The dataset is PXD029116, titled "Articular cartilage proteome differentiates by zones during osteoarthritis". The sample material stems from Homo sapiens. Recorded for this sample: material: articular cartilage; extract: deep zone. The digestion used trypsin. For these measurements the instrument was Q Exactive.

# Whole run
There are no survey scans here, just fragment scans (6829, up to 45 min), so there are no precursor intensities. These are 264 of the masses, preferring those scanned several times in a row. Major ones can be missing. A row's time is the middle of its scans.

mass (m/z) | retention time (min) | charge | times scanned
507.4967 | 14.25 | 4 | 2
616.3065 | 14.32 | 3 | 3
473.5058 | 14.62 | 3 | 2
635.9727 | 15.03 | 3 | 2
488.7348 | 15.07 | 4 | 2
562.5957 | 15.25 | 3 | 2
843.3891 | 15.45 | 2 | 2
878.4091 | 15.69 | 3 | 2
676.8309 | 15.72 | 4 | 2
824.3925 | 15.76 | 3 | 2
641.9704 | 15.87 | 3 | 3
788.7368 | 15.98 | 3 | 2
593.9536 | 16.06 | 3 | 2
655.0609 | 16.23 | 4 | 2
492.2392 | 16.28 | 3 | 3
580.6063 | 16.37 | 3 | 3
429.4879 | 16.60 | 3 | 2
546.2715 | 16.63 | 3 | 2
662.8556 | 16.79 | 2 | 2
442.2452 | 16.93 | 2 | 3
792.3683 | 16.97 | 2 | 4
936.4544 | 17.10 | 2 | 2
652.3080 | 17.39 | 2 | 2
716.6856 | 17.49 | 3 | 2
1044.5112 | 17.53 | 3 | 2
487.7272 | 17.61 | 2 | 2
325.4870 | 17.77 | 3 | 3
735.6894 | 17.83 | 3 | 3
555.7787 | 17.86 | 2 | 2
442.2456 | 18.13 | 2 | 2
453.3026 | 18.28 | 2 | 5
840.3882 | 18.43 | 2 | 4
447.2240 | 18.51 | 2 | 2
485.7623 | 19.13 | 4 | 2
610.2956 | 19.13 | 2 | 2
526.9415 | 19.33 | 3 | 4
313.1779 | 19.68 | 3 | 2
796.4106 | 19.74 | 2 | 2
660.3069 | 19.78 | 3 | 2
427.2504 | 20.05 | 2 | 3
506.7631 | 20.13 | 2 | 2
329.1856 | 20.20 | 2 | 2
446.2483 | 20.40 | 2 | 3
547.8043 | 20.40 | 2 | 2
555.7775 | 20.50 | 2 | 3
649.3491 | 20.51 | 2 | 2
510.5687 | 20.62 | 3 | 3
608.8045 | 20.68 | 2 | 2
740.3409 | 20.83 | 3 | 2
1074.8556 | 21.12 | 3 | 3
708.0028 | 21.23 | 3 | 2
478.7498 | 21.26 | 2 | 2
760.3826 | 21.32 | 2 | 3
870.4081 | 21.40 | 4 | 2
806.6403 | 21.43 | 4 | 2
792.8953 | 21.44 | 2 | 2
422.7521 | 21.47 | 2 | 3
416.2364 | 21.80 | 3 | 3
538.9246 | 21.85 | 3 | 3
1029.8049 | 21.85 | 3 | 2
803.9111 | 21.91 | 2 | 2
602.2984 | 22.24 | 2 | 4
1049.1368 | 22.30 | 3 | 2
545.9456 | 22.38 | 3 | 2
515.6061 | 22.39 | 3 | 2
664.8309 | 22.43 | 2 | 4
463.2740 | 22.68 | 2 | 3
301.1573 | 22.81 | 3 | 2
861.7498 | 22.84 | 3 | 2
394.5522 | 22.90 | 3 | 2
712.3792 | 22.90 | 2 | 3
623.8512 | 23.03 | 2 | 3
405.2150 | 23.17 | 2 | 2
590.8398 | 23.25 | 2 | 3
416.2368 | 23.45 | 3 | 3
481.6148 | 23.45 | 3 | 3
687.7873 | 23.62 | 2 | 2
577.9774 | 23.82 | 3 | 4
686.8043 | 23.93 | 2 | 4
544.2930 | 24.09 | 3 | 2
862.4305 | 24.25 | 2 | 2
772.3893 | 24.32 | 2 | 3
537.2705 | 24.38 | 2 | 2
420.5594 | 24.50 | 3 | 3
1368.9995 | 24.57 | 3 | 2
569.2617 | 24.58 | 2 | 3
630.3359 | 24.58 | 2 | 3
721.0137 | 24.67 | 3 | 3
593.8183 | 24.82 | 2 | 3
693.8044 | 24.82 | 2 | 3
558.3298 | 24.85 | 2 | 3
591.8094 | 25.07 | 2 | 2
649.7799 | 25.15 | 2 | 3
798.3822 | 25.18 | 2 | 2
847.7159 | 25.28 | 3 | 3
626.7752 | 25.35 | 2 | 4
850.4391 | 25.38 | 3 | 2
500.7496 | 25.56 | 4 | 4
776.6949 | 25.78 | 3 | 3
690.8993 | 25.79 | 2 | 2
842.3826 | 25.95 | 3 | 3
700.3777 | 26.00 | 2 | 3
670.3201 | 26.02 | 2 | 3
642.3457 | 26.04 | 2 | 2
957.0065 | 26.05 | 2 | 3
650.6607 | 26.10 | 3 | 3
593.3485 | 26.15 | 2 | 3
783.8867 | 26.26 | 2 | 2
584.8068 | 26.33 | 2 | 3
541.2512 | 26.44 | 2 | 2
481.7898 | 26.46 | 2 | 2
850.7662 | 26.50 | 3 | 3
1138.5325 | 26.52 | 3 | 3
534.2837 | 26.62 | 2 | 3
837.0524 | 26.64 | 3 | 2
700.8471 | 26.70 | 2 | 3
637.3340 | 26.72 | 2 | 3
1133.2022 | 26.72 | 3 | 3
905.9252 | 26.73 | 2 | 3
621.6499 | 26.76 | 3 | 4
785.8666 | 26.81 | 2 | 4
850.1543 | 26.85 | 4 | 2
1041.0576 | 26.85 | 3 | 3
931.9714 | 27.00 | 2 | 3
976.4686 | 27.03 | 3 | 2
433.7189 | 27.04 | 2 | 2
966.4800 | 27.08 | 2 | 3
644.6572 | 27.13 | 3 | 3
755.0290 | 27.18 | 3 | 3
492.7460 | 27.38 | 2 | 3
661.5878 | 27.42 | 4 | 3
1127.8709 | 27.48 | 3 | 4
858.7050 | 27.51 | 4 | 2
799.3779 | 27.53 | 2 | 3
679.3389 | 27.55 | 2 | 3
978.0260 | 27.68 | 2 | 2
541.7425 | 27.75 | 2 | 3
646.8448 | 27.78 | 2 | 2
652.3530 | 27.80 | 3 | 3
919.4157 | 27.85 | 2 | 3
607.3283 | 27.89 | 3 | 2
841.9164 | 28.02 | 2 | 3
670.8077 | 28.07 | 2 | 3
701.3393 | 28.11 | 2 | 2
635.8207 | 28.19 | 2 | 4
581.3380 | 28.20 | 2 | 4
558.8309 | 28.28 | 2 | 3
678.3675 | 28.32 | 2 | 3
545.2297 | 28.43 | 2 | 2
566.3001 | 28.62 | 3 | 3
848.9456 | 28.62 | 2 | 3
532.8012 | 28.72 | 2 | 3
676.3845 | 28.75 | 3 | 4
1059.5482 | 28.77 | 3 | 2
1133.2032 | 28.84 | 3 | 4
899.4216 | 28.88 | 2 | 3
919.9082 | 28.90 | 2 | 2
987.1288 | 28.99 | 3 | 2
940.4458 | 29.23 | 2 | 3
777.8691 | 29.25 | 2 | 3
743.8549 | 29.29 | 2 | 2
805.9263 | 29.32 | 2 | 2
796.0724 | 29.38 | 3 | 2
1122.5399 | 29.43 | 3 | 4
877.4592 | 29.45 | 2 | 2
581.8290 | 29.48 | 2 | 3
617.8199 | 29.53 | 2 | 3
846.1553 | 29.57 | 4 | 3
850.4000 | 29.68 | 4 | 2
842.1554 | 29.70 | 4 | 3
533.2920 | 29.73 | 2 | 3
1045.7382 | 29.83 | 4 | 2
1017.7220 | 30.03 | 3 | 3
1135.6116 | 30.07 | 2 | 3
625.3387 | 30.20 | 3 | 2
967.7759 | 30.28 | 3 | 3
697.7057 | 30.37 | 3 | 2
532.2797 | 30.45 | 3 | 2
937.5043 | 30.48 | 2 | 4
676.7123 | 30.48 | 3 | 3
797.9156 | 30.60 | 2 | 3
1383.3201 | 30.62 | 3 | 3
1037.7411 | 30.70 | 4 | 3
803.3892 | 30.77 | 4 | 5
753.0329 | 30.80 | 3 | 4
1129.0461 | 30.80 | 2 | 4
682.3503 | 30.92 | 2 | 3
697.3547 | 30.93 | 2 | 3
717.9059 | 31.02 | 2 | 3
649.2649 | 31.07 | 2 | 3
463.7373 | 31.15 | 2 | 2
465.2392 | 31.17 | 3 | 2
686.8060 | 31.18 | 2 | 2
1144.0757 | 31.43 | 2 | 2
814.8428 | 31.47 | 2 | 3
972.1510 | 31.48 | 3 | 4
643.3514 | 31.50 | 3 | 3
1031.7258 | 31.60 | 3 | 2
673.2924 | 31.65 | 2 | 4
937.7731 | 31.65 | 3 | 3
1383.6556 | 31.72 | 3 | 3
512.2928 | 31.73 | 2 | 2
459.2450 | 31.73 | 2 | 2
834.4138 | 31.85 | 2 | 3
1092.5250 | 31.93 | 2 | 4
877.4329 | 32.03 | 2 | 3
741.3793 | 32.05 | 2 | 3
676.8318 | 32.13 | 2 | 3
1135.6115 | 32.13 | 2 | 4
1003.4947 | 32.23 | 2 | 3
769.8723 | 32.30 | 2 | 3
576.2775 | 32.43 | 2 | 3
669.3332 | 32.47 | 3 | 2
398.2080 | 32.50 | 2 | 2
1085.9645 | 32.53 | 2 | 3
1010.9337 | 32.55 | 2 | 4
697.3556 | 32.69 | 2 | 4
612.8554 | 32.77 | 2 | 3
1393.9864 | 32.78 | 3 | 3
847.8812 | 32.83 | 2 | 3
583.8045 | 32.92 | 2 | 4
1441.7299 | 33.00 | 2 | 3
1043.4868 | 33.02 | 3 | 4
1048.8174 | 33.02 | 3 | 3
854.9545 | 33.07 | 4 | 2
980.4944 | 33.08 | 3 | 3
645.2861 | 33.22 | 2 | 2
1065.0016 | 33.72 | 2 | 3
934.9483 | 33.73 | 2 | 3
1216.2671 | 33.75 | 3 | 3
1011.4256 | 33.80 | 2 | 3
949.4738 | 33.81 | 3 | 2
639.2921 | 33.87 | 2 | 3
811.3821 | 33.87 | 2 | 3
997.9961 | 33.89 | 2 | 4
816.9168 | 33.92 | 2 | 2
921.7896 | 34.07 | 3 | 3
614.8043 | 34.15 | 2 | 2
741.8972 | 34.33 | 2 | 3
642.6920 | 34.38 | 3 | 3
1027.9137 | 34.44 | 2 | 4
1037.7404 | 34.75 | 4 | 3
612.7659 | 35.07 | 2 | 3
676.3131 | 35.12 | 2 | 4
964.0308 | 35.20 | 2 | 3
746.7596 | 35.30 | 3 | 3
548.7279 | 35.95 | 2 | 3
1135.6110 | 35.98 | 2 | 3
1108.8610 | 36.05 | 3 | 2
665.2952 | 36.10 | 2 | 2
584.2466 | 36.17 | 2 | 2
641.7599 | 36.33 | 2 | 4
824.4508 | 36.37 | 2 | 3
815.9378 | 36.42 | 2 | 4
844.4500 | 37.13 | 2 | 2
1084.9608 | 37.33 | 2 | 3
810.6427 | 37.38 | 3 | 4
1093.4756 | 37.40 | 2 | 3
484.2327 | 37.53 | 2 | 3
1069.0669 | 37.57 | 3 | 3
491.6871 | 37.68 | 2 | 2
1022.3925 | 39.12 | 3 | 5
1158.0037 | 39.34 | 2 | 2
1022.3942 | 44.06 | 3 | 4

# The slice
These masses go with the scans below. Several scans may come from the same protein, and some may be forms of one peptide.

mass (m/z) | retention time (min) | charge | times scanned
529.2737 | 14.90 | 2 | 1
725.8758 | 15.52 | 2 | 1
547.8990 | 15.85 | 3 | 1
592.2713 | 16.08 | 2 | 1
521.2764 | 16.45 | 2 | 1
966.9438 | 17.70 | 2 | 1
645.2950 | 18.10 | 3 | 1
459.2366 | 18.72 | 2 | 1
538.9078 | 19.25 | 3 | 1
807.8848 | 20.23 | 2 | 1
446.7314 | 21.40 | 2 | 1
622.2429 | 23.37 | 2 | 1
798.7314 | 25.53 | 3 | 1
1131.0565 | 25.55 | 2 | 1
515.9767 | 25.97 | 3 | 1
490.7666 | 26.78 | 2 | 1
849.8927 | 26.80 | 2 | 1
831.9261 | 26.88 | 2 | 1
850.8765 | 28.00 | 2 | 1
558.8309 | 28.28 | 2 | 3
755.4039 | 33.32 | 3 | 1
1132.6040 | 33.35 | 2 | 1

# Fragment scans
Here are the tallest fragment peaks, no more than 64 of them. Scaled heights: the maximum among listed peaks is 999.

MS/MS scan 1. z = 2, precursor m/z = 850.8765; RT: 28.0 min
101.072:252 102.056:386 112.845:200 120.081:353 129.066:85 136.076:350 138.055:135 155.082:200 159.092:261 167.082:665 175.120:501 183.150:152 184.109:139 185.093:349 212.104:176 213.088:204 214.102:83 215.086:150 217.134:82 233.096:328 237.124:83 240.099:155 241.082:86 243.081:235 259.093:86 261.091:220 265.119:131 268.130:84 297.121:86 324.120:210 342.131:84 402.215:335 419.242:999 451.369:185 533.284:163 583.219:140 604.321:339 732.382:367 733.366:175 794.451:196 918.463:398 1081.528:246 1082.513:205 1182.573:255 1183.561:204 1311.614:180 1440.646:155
Ranking:
1) Q[Deamidated]MEQ[Deamidated]TYWQANPFR	95%
From: Cartilage oligomeric matrix protein (COMP, P49747)
Fragment assignments: 101.072 immonium Q; 102.056 a1; 120.081 immonium F; 136.076 immonium Y; 159.092 immonium W; 175.120 y1; 184.109 internal-NP-CO; 212.104 internal-NP; 233.096 a2; 237.124 internal-TY-CO; 241.082 internal-EQ[Deamidated]-H2O; 243.081 b2-H2O; 259.093 internal-EQ[Deamidated]; 261.091 b2; 265.119 internal-TY; 402.215 y3-NH3; 419.242 y3; 533.284 y4; 604.321 y5; 732.382 y6; 918.463 y7; 1081.528 y8; 1182.573 y9; 1311.614 y10

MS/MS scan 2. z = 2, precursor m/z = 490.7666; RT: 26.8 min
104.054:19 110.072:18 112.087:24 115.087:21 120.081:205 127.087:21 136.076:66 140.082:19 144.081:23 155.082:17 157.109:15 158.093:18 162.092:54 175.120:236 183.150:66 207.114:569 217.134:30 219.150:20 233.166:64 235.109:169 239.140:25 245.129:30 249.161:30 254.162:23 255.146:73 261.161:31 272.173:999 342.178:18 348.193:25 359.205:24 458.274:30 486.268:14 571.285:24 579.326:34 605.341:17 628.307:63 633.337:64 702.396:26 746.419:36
Ranking:
1) SFIFVDPR	98%
From: C3 and PZP-like alpha-2-macroglobulin domain-containing protein 8 (CPAMD8, Q8IZJ3)
Fragment assignments: 112.087 immonium R-NH3; 120.081 immonium F; 157.109 y1-H2O; 158.093 y1-NH3; 175.120 y1; 207.114 a2; 233.166 internal-FI-CO; 235.109 b2; 254.162 y2-H2O; 255.146 y2-NH3; 261.161 internal-FI; 272.173 y2; 348.193 b3; 486.268 y4; 633.337 y5; 746.419 y6

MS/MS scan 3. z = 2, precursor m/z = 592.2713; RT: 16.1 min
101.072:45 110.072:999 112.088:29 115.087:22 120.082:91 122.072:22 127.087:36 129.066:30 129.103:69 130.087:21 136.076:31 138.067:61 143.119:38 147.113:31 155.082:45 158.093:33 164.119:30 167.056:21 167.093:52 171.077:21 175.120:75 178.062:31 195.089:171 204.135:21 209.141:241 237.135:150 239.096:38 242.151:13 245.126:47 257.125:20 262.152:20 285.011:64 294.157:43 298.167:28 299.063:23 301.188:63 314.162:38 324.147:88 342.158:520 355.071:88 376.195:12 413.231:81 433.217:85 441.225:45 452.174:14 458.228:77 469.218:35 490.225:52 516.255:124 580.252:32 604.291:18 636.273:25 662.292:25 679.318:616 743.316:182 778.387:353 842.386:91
Ranking:
1) FGHVYM[Oxidation]GNSR	99%
From: Cartilage intermediate layer protein 1 (CILP, O75339)
Fragment assignments: 110.072 immonium H; 112.088 immonium R-NH3; 120.082 immonium F; 136.076 immonium Y; 158.093 y1-NH3; 167.093 internal-GH-CO; 175.120 y1; 195.089 internal-GH; 209.141 internal-HV-CO; 237.135 internal-HV; 245.126 y2-NH3; 262.152 y2; 294.157 internal-GHV; 314.162 a3; 324.147 b3-H2O; 342.158 b3; 376.195 y3; 413.231 a4; 433.217 y4; 441.225 b4; 458.228 y8-CH4SO 2+; 490.225 y8 2+; 516.255 y5-CH4SO; 580.252 y5; 604.291 b5; 679.318 y6-CH4SO; 743.316 y6; 778.387 y7-CH4SO; 842.386 y7

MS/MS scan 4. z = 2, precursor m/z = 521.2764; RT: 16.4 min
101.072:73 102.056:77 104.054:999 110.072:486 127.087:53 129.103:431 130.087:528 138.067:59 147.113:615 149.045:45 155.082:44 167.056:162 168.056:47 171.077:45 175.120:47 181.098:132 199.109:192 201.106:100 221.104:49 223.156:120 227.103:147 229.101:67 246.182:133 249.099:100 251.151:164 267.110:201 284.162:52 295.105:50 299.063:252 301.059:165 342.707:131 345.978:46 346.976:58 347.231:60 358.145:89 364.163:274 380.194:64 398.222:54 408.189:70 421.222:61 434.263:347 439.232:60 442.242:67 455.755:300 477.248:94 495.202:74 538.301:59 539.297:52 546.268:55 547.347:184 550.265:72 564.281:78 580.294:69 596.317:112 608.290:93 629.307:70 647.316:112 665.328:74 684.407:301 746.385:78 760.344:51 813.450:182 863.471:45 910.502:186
Ranking:
1) MPEHISTVK	99%
From: Cartilage intermediate layer protein 1 (CILP, O75339)
Fragment assignments: 102.056 immonium E; 104.054 immonium M; 110.072 immonium H; 129.103 y1-H2O; 130.087 y1-NH3; 147.113 y1; 199.109 internal-PE-CO; 201.106 a2; 223.156 internal-HI-CO; 227.103 internal-PE; 229.101 b2; 246.182 y2; 249.099 internal-EH-H2O; 251.151 internal-HI; 267.110 internal-EH; 342.707 y6 2+; 347.231 y3; 358.145 b3; 364.163 internal-PEH; 380.194 internal-EHI; 398.222 y7-H2O 2+; 434.263 y4; 439.232 internal-HIST; 455.755 y8 2+; 477.248 internal-PEHI; 495.202 b4; 547.347 y5; 564.281 internal-PEHIS; 580.294 a5; 608.290 b5; 665.328 internal-PEHIST; 684.407 y6; 813.450 y7; 910.502 y8

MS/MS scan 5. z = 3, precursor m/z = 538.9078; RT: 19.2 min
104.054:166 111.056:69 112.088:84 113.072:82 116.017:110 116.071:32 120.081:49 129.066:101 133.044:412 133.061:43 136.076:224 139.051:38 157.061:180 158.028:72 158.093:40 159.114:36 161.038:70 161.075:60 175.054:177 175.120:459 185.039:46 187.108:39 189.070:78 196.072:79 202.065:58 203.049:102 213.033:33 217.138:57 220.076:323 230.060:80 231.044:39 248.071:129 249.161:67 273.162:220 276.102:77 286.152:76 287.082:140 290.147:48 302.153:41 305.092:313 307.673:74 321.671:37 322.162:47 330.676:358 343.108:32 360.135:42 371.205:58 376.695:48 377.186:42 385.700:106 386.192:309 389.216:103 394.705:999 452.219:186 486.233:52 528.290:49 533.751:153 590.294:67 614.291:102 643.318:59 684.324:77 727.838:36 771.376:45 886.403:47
Ranking:
1) C[Carbamidomethyl]SGMLYDQDRVDR	99%
From: Cartilage intermediate layer protein 1 (CILP, O75339)
Fragment assignments: 104.054 immonium M; 112.088 immonium R-NH3; 133.044 a1; 136.076 immonium Y; 158.093 y1-NH3; 161.075 internal-GM-CO; 175.120 y1; 189.070 internal-GM; 220.076 a2; 230.060 b2-H2O; 248.071 b2; 273.162 y4 2+; 276.102 internal-SGM; 287.082 b3-H2O; 290.147 y2; 302.153 internal-GML; 305.092 b3; 321.671 y5-H2O 2+; 322.162 y5-NH3 2+; 330.676 y5 2+; 371.205 y3-H2O; 385.700 y6-H2O 2+; 386.192 y6-NH3 2+; 389.216 y3; 394.705 y6 2+; 452.219 y7 2+; 486.233 internal-DRVD; 528.290 y4-NH3; 533.751 y8 2+; 590.294 y9 2+; 643.318 y5-NH3; 684.324 y11 2+; 727.838 y12 2+; 771.376 y6-NH3; 886.403 y7-NH3

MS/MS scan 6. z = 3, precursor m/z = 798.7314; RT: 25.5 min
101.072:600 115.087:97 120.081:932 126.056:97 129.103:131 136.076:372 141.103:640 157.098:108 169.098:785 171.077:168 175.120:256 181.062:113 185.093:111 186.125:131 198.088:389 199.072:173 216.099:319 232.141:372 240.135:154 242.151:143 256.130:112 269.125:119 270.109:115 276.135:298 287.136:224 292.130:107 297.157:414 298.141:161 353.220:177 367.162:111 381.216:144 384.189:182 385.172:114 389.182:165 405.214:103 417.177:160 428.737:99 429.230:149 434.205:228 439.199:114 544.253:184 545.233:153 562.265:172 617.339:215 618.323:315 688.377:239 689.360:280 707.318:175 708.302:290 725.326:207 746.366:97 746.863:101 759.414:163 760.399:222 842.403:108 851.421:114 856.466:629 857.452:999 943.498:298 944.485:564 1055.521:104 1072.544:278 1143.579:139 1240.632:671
Ranking:
1) QSAFQYLQSTPAQSPAAGTVQ[Deamidated]GR	90%
2) QSAFQYLQSTPAQ[Deamidated]SPAAGTVQGR	5%
The fragments leave the site open.
From: Cartilage intermediate layer protein 1 (CILP, O75339)
Fragment assignments under the best match: 101.072 a1; 120.081 immonium F; 136.076 immonium Y; 141.103 internal-PA-CO; 157.098 internal-SP-CO; 169.098 internal-PA; 175.120 y1; 185.093 internal-SP; 198.088 b2-H2O; 199.072 b2-NH3; 216.099 b2; 232.141 y2; 240.135 internal-PAA; 242.151 internal-LQ; 256.130 internal-SPA; 269.125 b3-H2O; 270.109 b3-NH3; 276.135 internal-FQ; 287.136 b3; 292.130 internal-QY; 297.157 internal-PAQ; 384.189 internal-PAQS; 405.214 internal-QYL; 417.177 b4-NH3; 429.230 y9 2+; 434.205 b4; 439.199 internal-FQY; 544.253 b5-H2O; 545.233 b5-NH3; 562.265 b5; 618.323 y6; 689.360 y7; 707.318 b6-H2O; 708.302 b6-NH3; 725.326 b6; 760.399 y8; 857.452 y9; 944.485 y10; 1055.521 y11-NH3; 1072.544 y11; 1143.579 y12; 1240.632 y13

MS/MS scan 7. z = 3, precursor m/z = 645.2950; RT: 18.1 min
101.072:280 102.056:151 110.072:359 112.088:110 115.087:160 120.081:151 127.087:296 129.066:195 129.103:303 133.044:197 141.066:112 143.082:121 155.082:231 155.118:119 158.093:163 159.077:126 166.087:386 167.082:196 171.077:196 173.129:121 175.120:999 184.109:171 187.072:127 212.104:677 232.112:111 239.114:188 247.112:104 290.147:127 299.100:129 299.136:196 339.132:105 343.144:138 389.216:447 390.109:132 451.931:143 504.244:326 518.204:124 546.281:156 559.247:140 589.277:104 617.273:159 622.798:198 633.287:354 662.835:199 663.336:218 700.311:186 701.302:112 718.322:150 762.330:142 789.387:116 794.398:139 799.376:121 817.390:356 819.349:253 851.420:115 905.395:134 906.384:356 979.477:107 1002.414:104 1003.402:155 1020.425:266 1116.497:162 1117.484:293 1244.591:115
Ranking:
1) KDNC[Carbamidomethyl]VTVPNSGQ[Deamidated]EDVDR	99%
From: Cartilage oligomeric matrix protein (COMP, P49747)
Fragment assignments: 102.056 immonium E; 112.088 immonium R-NH3; 133.044 immonium C(cam); 158.093 y1-NH3; 159.077 internal-GQ[Deamidated]-CO; 171.077 b3-NH3 2+; 175.120 y1; 184.109 internal-PN-CO; 187.072 internal-GQ[Deamidated]; 212.104 internal-PN; 290.147 y2; 299.136 internal-PNS; 389.216 y3; 390.109 internal-DNC[Carbamidomethyl]; 504.244 y4; 518.204 b4; 559.247 y10 2+; 589.277 a5; 617.273 b5; 633.287 y5; 700.311 b6-H2O; 718.322 b6; 762.330 y6; 799.376 b7-H2O; 817.390 b7; 819.349 y7; 906.384 y8; 1002.414 y9-H2O; 1003.402 y9-NH3; 1020.425 y9; 1117.484 y10

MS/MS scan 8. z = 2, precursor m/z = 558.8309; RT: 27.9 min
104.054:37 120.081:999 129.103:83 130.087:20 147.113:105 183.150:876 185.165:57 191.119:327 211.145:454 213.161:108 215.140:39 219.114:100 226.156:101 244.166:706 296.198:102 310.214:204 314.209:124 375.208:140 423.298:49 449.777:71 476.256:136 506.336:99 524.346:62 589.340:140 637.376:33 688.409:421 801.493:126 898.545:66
Ranking:
1) FAPIVLTMPK	99%
From: Cartilage intermediate layer protein 1 (CILP, O75339)
Fragment assignments: 104.054 immonium M; 120.081 immonium F; 129.103 y1-H2O; 130.087 y1-NH3; 147.113 y1; 183.150 internal-PI-CO; 185.165 internal-IV-CO; 191.119 a2; 211.145 internal-PI; 213.161 internal-IV; 215.140 internal-LT; 219.114 b2; 226.156 y2-H2O; 244.166 y2; 296.198 internal-VLT-H2O; 310.214 internal-PIV; 314.209 internal-VLT; 375.208 y3; 423.298 internal-PIVL; 449.777 y8 2+; 476.256 y4; 524.346 internal-PIVLT; 589.340 y5; 688.409 y6; 801.493 y7; 898.545 y8

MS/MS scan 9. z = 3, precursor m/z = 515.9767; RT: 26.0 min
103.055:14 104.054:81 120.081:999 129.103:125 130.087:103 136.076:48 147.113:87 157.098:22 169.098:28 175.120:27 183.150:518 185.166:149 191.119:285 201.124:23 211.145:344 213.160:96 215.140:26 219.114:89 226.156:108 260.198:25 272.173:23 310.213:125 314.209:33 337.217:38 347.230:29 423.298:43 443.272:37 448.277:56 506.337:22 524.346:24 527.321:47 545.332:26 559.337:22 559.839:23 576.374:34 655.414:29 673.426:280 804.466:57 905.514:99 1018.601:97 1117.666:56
Against scan 8, the neutral mass is about 429.26 Da heavier. The peaks in common include that scan's b2 and y1. Moved by the same mass: scan 8's y2 to 673.426 (y6 here), y3 to 804.466 (y7 here), y4 to 905.514 (y8 here), y5 to 1018.601 (y9 here), y6 to 1117.666 (y10 here).
Ranking:
1) FAPIVLTMPKTSLK	99%
From: Cartilage intermediate layer protein 1 (CILP, O75339)
Fragment assignments: 104.054 immonium M; 120.081 immonium F; 129.103 y1-H2O; 130.087 y1-NH3; 147.113 y1; 169.098 internal-AP; 183.150 internal-PI-CO; 185.166 internal-IV-CO; 191.119 a2; 201.124 internal-SL; 211.145 internal-PI; 213.160 internal-IV; 215.140 internal-LT; 219.114 b2; 226.156 internal-PK; 260.198 y2; 310.213 internal-PIV; 314.209 internal-VLT; 337.217 y6 2+; 347.230 y3; 423.298 internal-PIVL; 443.272 y12 3+; 448.277 y4; 524.346 internal-PIVLT; 527.321 internal-PKTSL; 559.337 y10 2+; 559.839 y10 2+ 13C; 576.374 y5; 655.414 y6-H2O; 673.426 y6; 804.466 y7; 905.514 y8; 1018.601 y9; 1117.666 y10

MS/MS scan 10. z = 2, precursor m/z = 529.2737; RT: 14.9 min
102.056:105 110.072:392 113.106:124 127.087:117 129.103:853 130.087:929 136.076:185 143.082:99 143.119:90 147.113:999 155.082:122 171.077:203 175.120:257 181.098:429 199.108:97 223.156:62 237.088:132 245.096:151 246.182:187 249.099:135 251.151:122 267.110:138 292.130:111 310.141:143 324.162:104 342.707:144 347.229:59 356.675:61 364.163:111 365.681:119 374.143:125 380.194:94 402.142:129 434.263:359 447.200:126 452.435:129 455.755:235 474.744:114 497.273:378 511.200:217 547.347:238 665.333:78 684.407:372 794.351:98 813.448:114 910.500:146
Against scan 4, this peptide measures about 15.99 Da heavier. Shared peaks include scan 4's y3, y4, y5, y6, y6 2+, y7, y8 and y8 2+. Shifted by that mass: scan 4's b2 to 245.096, b3 to 374.143, b4 to 511.200.
Ranking:
1) M[Oxidation]PEHISTVK	99%
From: Cartilage intermediate layer protein 1 (CILP, O75339)
Fragment assignments: 102.056 immonium E; 110.072 immonium H; 129.103 y1-H2O; 130.087 y1-NH3; 147.113 y1; 181.098 b2-CH4SO; 223.156 internal-HI-CO; 245.096 b2; 246.182 y2; 249.099 internal-EH-H2O; 251.151 internal-HI; 267.110 internal-EH; 310.141 b3-CH4SO; 342.707 y6 2+; 347.229 y3; 364.163 internal-PEH; 374.143 b3; 380.194 internal-EHI; 434.263 y4; 447.200 b4-CH4SO; 455.755 y8 2+; 497.273 p-CH4SO 2+; 511.200 b4; 547.347 y5; 665.333 internal-PEHIST; 684.407 y6; 794.351 b7-H2O; 813.448 y7; 910.500 y8

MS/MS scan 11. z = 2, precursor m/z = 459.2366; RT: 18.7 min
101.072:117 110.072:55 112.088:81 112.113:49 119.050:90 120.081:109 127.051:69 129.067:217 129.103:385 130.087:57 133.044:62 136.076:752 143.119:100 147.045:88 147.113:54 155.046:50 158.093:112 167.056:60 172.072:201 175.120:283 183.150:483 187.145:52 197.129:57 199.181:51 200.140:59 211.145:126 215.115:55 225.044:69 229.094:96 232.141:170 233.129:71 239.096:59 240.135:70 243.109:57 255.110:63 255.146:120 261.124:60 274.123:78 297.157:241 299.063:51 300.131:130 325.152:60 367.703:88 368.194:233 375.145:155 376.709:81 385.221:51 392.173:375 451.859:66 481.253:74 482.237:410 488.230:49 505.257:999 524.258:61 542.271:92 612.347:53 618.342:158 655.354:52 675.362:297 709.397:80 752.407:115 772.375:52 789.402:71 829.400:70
Ranking:
1) AGNGILC[Carbamidomethyl]GR	99%
From: Cartilage oligomeric matrix protein (COMP, P49747)
Fragment assignments: 101.072 a2; 112.088 immonium R-NH3; 129.067 b2; 133.044 immonium C(cam); 158.093 y1-NH3; 175.120 y1; 215.115 a3; 229.094 internal-GNG; 232.141 y2; 243.109 b3; 300.131 b4; 375.145 y3-NH3; 392.173 y3; 488.230 y4-NH3; 505.257 y4; 618.342 y5; 675.362 y6; 772.375 y7-NH3; 789.402 y7; 829.400 y8-NH3

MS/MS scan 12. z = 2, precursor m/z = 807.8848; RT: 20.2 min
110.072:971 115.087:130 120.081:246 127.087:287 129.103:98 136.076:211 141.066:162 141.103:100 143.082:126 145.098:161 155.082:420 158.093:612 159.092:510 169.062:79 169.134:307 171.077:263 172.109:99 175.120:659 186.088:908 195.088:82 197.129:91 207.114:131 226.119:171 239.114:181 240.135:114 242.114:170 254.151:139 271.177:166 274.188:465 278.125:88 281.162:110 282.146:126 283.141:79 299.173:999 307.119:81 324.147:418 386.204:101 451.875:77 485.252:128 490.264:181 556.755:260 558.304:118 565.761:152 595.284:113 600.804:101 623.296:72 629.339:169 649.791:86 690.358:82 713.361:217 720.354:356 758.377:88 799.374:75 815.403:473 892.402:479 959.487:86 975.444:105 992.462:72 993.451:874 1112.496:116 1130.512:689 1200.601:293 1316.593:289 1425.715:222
Ranking:
1) NALWHTGDTESQ[Deamidated]VR	98%
From: Cartilage oligomeric matrix protein (COMP, P49747)
Fragment assignments: 110.072 immonium H; 158.093 a2; 159.092 immonium W; 169.062 b2-NH3; 175.120 y1; 186.088 b2; 239.114 internal-HT; 271.177 a3; 274.188 y2; 281.162 b3-H2O; 282.146 b3-NH3; 299.173 b3; 324.147 internal-WH; 386.204 y3-NH3; 485.252 b4; 490.264 y4; 556.755 y10-H2O 2+; 565.761 y10 2+; 649.791 y11-H2O 2+; 720.354 y6; 799.374 p-NH3 2+; 892.402 y8; 975.444 y9-H2O; 993.451 y9; 1112.496 y10-H2O; 1130.512 y10; 1316.593 y11

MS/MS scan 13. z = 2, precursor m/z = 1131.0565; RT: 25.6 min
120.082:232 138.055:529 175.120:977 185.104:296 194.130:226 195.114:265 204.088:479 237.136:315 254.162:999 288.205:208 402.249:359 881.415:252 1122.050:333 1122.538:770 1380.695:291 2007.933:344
Ranking:
1) PRPNSAEESNGPIYAFENLR	90%
From: Cartilage intermediate layer protein 1 (CILP, O75339)
Fragment assignments: 120.082 immonium F; 175.120 y1; 237.136 b2-NH3; 254.162 b2; 288.205 y2; 402.249 y3; 881.415 b8; 1122.050 p-H2O 2+; 1122.538 p-NH3 2+; 1380.695 y12; 2007.933 y18

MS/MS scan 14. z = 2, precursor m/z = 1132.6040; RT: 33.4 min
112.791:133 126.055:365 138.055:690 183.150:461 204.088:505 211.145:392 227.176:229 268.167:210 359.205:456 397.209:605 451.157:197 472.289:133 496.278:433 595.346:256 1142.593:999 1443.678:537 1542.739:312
Ranking:
1) IIPLGEVVGEDPMAELEIPSR	90%
From: Cartilage intermediate layer protein 1 (CILP, O75339)
Fragment assignments: 227.176 b2; 268.167 internal-PLG; 359.205 y3; 397.209 internal-PLGE; 472.289 y4; 496.278 internal-PLGEV; 595.346 internal-PLGEVV; 1142.593 y10; 1443.678 y13; 1542.739 y14

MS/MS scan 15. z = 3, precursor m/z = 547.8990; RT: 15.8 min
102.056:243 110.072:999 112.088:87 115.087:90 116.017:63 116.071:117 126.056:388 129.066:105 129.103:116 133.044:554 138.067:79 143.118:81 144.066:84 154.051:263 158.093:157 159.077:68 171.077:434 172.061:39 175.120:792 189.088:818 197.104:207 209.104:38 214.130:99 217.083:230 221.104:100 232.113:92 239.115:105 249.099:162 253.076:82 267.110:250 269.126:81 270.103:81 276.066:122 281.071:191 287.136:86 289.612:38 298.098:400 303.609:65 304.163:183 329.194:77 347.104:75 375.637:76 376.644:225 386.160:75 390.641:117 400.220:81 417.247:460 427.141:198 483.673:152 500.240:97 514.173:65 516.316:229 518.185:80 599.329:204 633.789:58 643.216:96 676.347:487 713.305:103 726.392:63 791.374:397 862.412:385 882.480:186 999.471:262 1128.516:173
Ranking:
1) SEC[Carbamidomethyl]HEHADC[Carbamidomethyl]VLER	99%
From: Cartilage oligomeric matrix protein (COMP, P49747)
Fragment assignments: 102.056 immonium E; 110.072 immonium H; 112.088 immonium R-NH3; 133.044 immonium C(cam); 158.093 y1-NH3; 175.120 y1; 189.088 a2; 209.104 internal-HA; 217.083 b2; 239.115 internal-HE-CO; 249.099 internal-HE-H2O; 267.110 internal-HE; 270.103 internal-C[Carbamidomethyl]H-CO; 276.066 internal-DC[Carbamidomethyl]; 287.136 y2-NH3; 298.098 internal-C[Carbamidomethyl]H; 304.163 y2; 347.104 internal-ADC[Carbamidomethyl]; 390.641 b6 2+; 400.220 y3-NH3; 417.247 y3; 427.141 internal-EC[Carbamidomethyl]H; 483.673 b8 2+; 500.240 y8 2+; 514.173 b4; 516.316 y4; 643.216 b5; 676.347 y5; 713.305 y11 2+; 791.374 y6; 862.412 y7; 999.471 y8; 1128.516 y9

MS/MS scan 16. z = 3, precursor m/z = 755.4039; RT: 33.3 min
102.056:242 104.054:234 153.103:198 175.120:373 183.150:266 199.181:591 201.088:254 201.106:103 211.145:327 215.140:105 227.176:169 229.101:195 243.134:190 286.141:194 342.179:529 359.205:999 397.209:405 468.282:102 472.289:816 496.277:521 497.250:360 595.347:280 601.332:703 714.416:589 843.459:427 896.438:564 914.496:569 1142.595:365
Same neutral mass as scan 14, in a different charge state and at about the same time. Recurring here: that scan's b2, y3, y4 and y10.
Ranking:
1) IIPLGEVVGEDPMAELEIPSR	90%
From: Cartilage intermediate layer protein 1 (CILP, O75339)
Fragment assignments: 102.056 immonium E; 104.054 immonium M; 175.120 y1; 183.150 internal-IP-CO; 199.181 a2; 201.088 internal-AE; 201.106 internal-PM-CO; 211.145 internal-IP; 215.140 internal-EL-CO; 227.176 b2; 229.101 internal-PM; 243.134 internal-EL; 286.141 internal-GEV; 342.179 y3-NH3; 359.205 y3; 397.209 internal-PLGE; 472.289 y4; 496.277 internal-PLGEV; 595.347 internal-PLGEVV; 601.332 y5; 714.416 y6; 843.459 y7; 914.496 y8; 1142.595 y10

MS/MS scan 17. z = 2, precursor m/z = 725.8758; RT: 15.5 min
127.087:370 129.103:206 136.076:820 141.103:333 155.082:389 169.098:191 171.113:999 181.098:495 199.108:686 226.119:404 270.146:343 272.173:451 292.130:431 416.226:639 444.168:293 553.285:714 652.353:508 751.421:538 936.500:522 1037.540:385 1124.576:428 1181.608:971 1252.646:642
Ranking:
1) TPAGSTGQVVHGSPR	99%
From: Cartilage intermediate layer protein 1 (CILP, O75339)
Fragment assignments: 141.103 internal-PA-CO; 169.098 internal-PA; 171.113 a2; 181.098 b2-H2O; 199.108 b2; 226.119 internal-PAG; 270.146 b3; 272.173 y2; 416.226 y4; 553.285 y5; 652.353 y6; 751.421 y7; 936.500 y9; 1037.540 y10; 1124.576 y11; 1181.608 y12; 1252.646 y13

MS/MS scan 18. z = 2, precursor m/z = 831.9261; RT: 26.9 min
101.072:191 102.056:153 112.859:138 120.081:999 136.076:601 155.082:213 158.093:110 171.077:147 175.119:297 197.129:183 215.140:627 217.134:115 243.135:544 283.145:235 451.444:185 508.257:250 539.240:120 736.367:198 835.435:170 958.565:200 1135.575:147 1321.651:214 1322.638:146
Ranking:
1) ELVADSNVVLDTTMR	99%
From: Cartilage oligomeric matrix protein (COMP, P49747)
Fragment assignments: 102.056 a1; 158.093 y1-NH3; 175.119 y1; 215.140 a2; 243.135 b2; 508.257 y4; 736.367 y6; 835.435 y7; 1135.575 y10; 1321.651 y12

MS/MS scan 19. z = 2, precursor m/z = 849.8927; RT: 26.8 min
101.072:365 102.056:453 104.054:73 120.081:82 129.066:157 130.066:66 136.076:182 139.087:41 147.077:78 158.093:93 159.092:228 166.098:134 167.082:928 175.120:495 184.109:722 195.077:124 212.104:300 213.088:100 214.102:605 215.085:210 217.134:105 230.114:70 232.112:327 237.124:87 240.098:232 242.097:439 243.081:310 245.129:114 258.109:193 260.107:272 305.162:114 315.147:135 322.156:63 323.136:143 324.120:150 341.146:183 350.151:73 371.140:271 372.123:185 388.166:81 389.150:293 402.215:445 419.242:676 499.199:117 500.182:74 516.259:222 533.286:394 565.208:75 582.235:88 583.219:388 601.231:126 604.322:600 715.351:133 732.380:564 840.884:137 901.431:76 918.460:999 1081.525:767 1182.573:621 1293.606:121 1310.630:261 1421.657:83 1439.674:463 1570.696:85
Compared with scan 1, this peptide measures about 1.97 Da lighter. Recurring here: scan 1's y1, y3, y4, y5, y6, y7, y8 and y9.
Ranking:
1) QMEQTYWQANPFR	99%
From: Cartilage oligomeric matrix protein (COMP, P49747)
Fragment assignments: 101.072 a1; 102.056 immonium E; 104.054 immonium M; 120.081 immonium F; 136.076 immonium Y; 158.093 y1-NH3; 159.092 immonium W; 175.120 y1; 184.109 internal-NP-CO; 212.104 internal-NP; 217.134 internal-PF-CO; 230.114 internal-QT; 232.112 a2; 240.098 internal-EQ-H2O; 242.097 b2-H2O; 243.081 b2-NH3; 245.129 internal-PF; 258.109 internal-EQ; 260.107 b2; 305.162 y2-NH3; 315.147 internal-WQ; 322.156 internal-YW-CO; 350.151 internal-YW; 371.140 b3-H2O; 372.123 b3-NH3; 389.150 b3; 402.215 y3-NH3; 419.242 y3; 499.199 b4-H2O; 500.182 b4-NH3; 516.259 y4-NH3; 533.286 y4; 601.231 b5-NH3; 604.322 y5; 715.351 y6-NH3; 732.380 y6; 840.884 p-H2O 2+; 901.431 y7-NH3; 918.460 y7; 1081.525 y8; 1182.573 y9; 1293.606 y10-NH3; 1310.630 y10; 1421.657 y11-H2O; 1439.674 y11

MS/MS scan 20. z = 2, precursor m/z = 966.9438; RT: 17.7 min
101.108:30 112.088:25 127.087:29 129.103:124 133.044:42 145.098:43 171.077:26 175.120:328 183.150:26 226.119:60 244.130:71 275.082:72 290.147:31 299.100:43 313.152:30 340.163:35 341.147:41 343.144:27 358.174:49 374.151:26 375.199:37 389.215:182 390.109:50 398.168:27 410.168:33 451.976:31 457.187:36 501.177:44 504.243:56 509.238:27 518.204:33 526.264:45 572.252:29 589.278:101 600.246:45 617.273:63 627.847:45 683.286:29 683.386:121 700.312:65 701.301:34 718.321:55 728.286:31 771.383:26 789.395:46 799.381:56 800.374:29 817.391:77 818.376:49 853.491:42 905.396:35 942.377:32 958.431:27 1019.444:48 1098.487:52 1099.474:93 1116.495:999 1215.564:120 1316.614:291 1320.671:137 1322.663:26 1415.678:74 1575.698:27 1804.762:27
Against scan 7, this peptide measures about 0.99 Da lighter. The peaks in common include scan 7's b4, b5, b6, b7, y1, y2, y3 and y4. Shifted by that mass: that scan's y8 to 905.396, y9 to 1019.444, y10 to 1116.495.
Ranking:
1) KDNC[Carbamidomethyl]VTVPNSGQEDVDR	99%
From: Cartilage oligomeric matrix protein (COMP, P49747)
Fragment assignments: 101.108 a1; 112.088 immonium R-NH3; 133.044 immonium C(cam); 175.120 y1; 226.119 b2-H2O; 244.130 b2; 275.082 internal-NC[Carbamidomethyl]; 290.147 y2; 340.163 b3-H2O; 341.147 b3-NH3; 358.174 b3; 374.151 internal-NC[Carbamidomethyl]V; 389.215 y3; 390.109 internal-DNC[Carbamidomethyl]; 501.177 b4-NH3; 504.243 y4; 518.204 b4; 589.278 a5; 600.246 b5-NH3; 617.273 b5; 700.312 b6-H2O; 701.301 b6-NH3; 718.321 b6; 789.395 a7; 799.381 b7-H2O; 817.391 b7; 905.396 y8; 958.431 p-NH3 2+; 1019.444 y9; 1098.487 b10-NH3; 1099.474 y10-NH3; 1116.495 y10; 1215.564 y11; 1316.614 y12; 1415.678 y13; 1575.698 y14

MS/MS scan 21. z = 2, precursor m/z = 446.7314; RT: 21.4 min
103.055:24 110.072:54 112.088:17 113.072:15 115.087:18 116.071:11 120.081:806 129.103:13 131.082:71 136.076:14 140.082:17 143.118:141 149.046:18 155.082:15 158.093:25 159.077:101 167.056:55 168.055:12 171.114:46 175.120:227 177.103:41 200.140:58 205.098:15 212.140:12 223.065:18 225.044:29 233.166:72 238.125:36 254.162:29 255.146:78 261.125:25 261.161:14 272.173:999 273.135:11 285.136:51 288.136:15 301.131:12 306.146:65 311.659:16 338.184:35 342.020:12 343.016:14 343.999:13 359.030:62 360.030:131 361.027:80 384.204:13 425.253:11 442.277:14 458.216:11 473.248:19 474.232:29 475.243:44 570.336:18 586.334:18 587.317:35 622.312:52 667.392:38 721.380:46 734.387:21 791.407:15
Ranking:
1) TGFLSN[Deamidated]PR	99%
From: Cartilage intermediate layer protein 1 (CILP, O75339)
Fragment assignments: 112.088 immonium R-NH3; 120.081 immonium F; 131.082 a2; 158.093 y1-NH3; 159.077 b2; 175.120 y1; 177.103 internal-GF-CO; 205.098 internal-GF; 233.166 internal-FL-CO; 254.162 y2-H2O; 255.146 y2-NH3; 261.161 internal-FL; 272.173 y2; 288.136 b3-H2O; 306.146 b3; 474.232 y4; 587.317 y5; 734.387 y6; 791.407 y7

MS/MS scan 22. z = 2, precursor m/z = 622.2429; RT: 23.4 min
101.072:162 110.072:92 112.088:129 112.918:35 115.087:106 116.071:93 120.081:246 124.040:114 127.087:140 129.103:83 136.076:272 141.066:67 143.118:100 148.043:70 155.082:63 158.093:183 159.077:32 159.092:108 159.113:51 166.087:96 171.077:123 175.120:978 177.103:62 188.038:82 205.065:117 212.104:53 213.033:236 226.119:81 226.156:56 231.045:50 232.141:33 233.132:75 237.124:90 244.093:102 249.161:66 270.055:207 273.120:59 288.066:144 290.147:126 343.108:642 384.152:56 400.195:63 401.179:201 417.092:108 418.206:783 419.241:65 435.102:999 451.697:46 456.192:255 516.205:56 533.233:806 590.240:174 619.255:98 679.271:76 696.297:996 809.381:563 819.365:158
Ranking:
1) C[Pyro-carbamidomethyl]SGM[Oxidation]LYDQDR	75%
From: Cartilage intermediate layer protein 1 (CILP, O75339), if the peptide is right
Fragment assignments: 101.072 immonium Q; 112.088 immonium R-NH3; 136.076 immonium Y; 158.093 y1-NH3; 175.120 y1; 205.065 internal-GM[Oxidation]; 213.033 b2-H2O; 231.045 b2; 244.093 internal-DQ; 270.055 b3-H2O; 273.120 y2-NH3; 288.066 b3; 290.147 y2; 400.195 y3-H2O; 401.179 y3-NH3; 417.092 b4-H2O; 418.206 y3; 435.102 b4; 516.205 y4-NH3; 533.233 y4; 590.240 p-CH4SO 2+; 679.271 y5-NH3; 696.297 y5; 809.381 y6

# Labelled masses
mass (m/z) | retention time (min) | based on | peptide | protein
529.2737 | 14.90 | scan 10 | M[Oxidation]PEHISTVK | CILP
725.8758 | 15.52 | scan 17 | TPAGSTGQVVHGSPR | CILP
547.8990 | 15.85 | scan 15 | SEC[Carbamidomethyl]HEHADC[Carbamidomethyl]VLER | COMP
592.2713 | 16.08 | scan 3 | FGHVYM[Oxidation]GNSR | CILP
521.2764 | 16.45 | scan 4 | MPEHISTVK | CILP
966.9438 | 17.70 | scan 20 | KDNC[Carbamidomethyl]VTVPNSGQEDVDR | COMP
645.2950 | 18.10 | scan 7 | KDNC[Carbamidomethyl]VTVPNSGQ[Deamidated]EDVDR | COMP
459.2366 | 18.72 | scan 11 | AGNGILC[Carbamidomethyl]GR | COMP
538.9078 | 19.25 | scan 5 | C[Carbamidomethyl]SGMLYDQDRVDR | CILP
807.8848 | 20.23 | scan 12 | NALWHTGDTESQ[Deamidated]VR | COMP
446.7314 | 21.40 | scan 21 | TGFLSN[Deamidated]PR | CILP
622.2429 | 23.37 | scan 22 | C[Pyro-carbamidomethyl]SGM[Oxidation]LYDQDR (uncertain) | CILP, if the peptide is right
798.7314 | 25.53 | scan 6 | QSAFQYLQSTPAQSPAAGTVQ[Deamidated]GR (site uncertain) | CILP
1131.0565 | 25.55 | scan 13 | PRPNSAEESNGPIYAFENLR | CILP
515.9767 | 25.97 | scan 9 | FAPIVLTMPKTSLK | CILP
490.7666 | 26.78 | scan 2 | SFIFVDPR | CPAMD8
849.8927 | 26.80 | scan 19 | QMEQTYWQANPFR | COMP
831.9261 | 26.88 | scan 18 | ELVADSNVVLDTTMR | COMP
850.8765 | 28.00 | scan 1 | Q[Deamidated]MEQ[Deamidated]TYWQANPFR | COMP
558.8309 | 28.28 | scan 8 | FAPIVLTMPK | CILP
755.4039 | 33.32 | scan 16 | IIPLGEVVGEDPMAELEIPSR | CILP
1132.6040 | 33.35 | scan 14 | IIPLGEVVGEDPMAELEIPSR | CILP

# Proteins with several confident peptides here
- Scans 1, 7, 11, 12, 15, 18, 19 and 20: 6 peptides of Cartilage oligomeric matrix protein (COMP, P49747). These scans cover residues 235-247, 260-268, 289-305, 616-628, 652-665 and 704-718 of its 757 residues.
- Scans 3, 4, 5, 6, 8, 9, 10, 13, 14, 16, 17 and 21: 10 peptides of Cartilage intermediate layer protein 1 (CILP, O75339). These scans cover residues 100-114, 282-295, 507-516, 586-606, 689-697, 784-791, 881-900, 1010-1022 and 1127-1149 of its 1184 residues. Scan 22 may belong here too.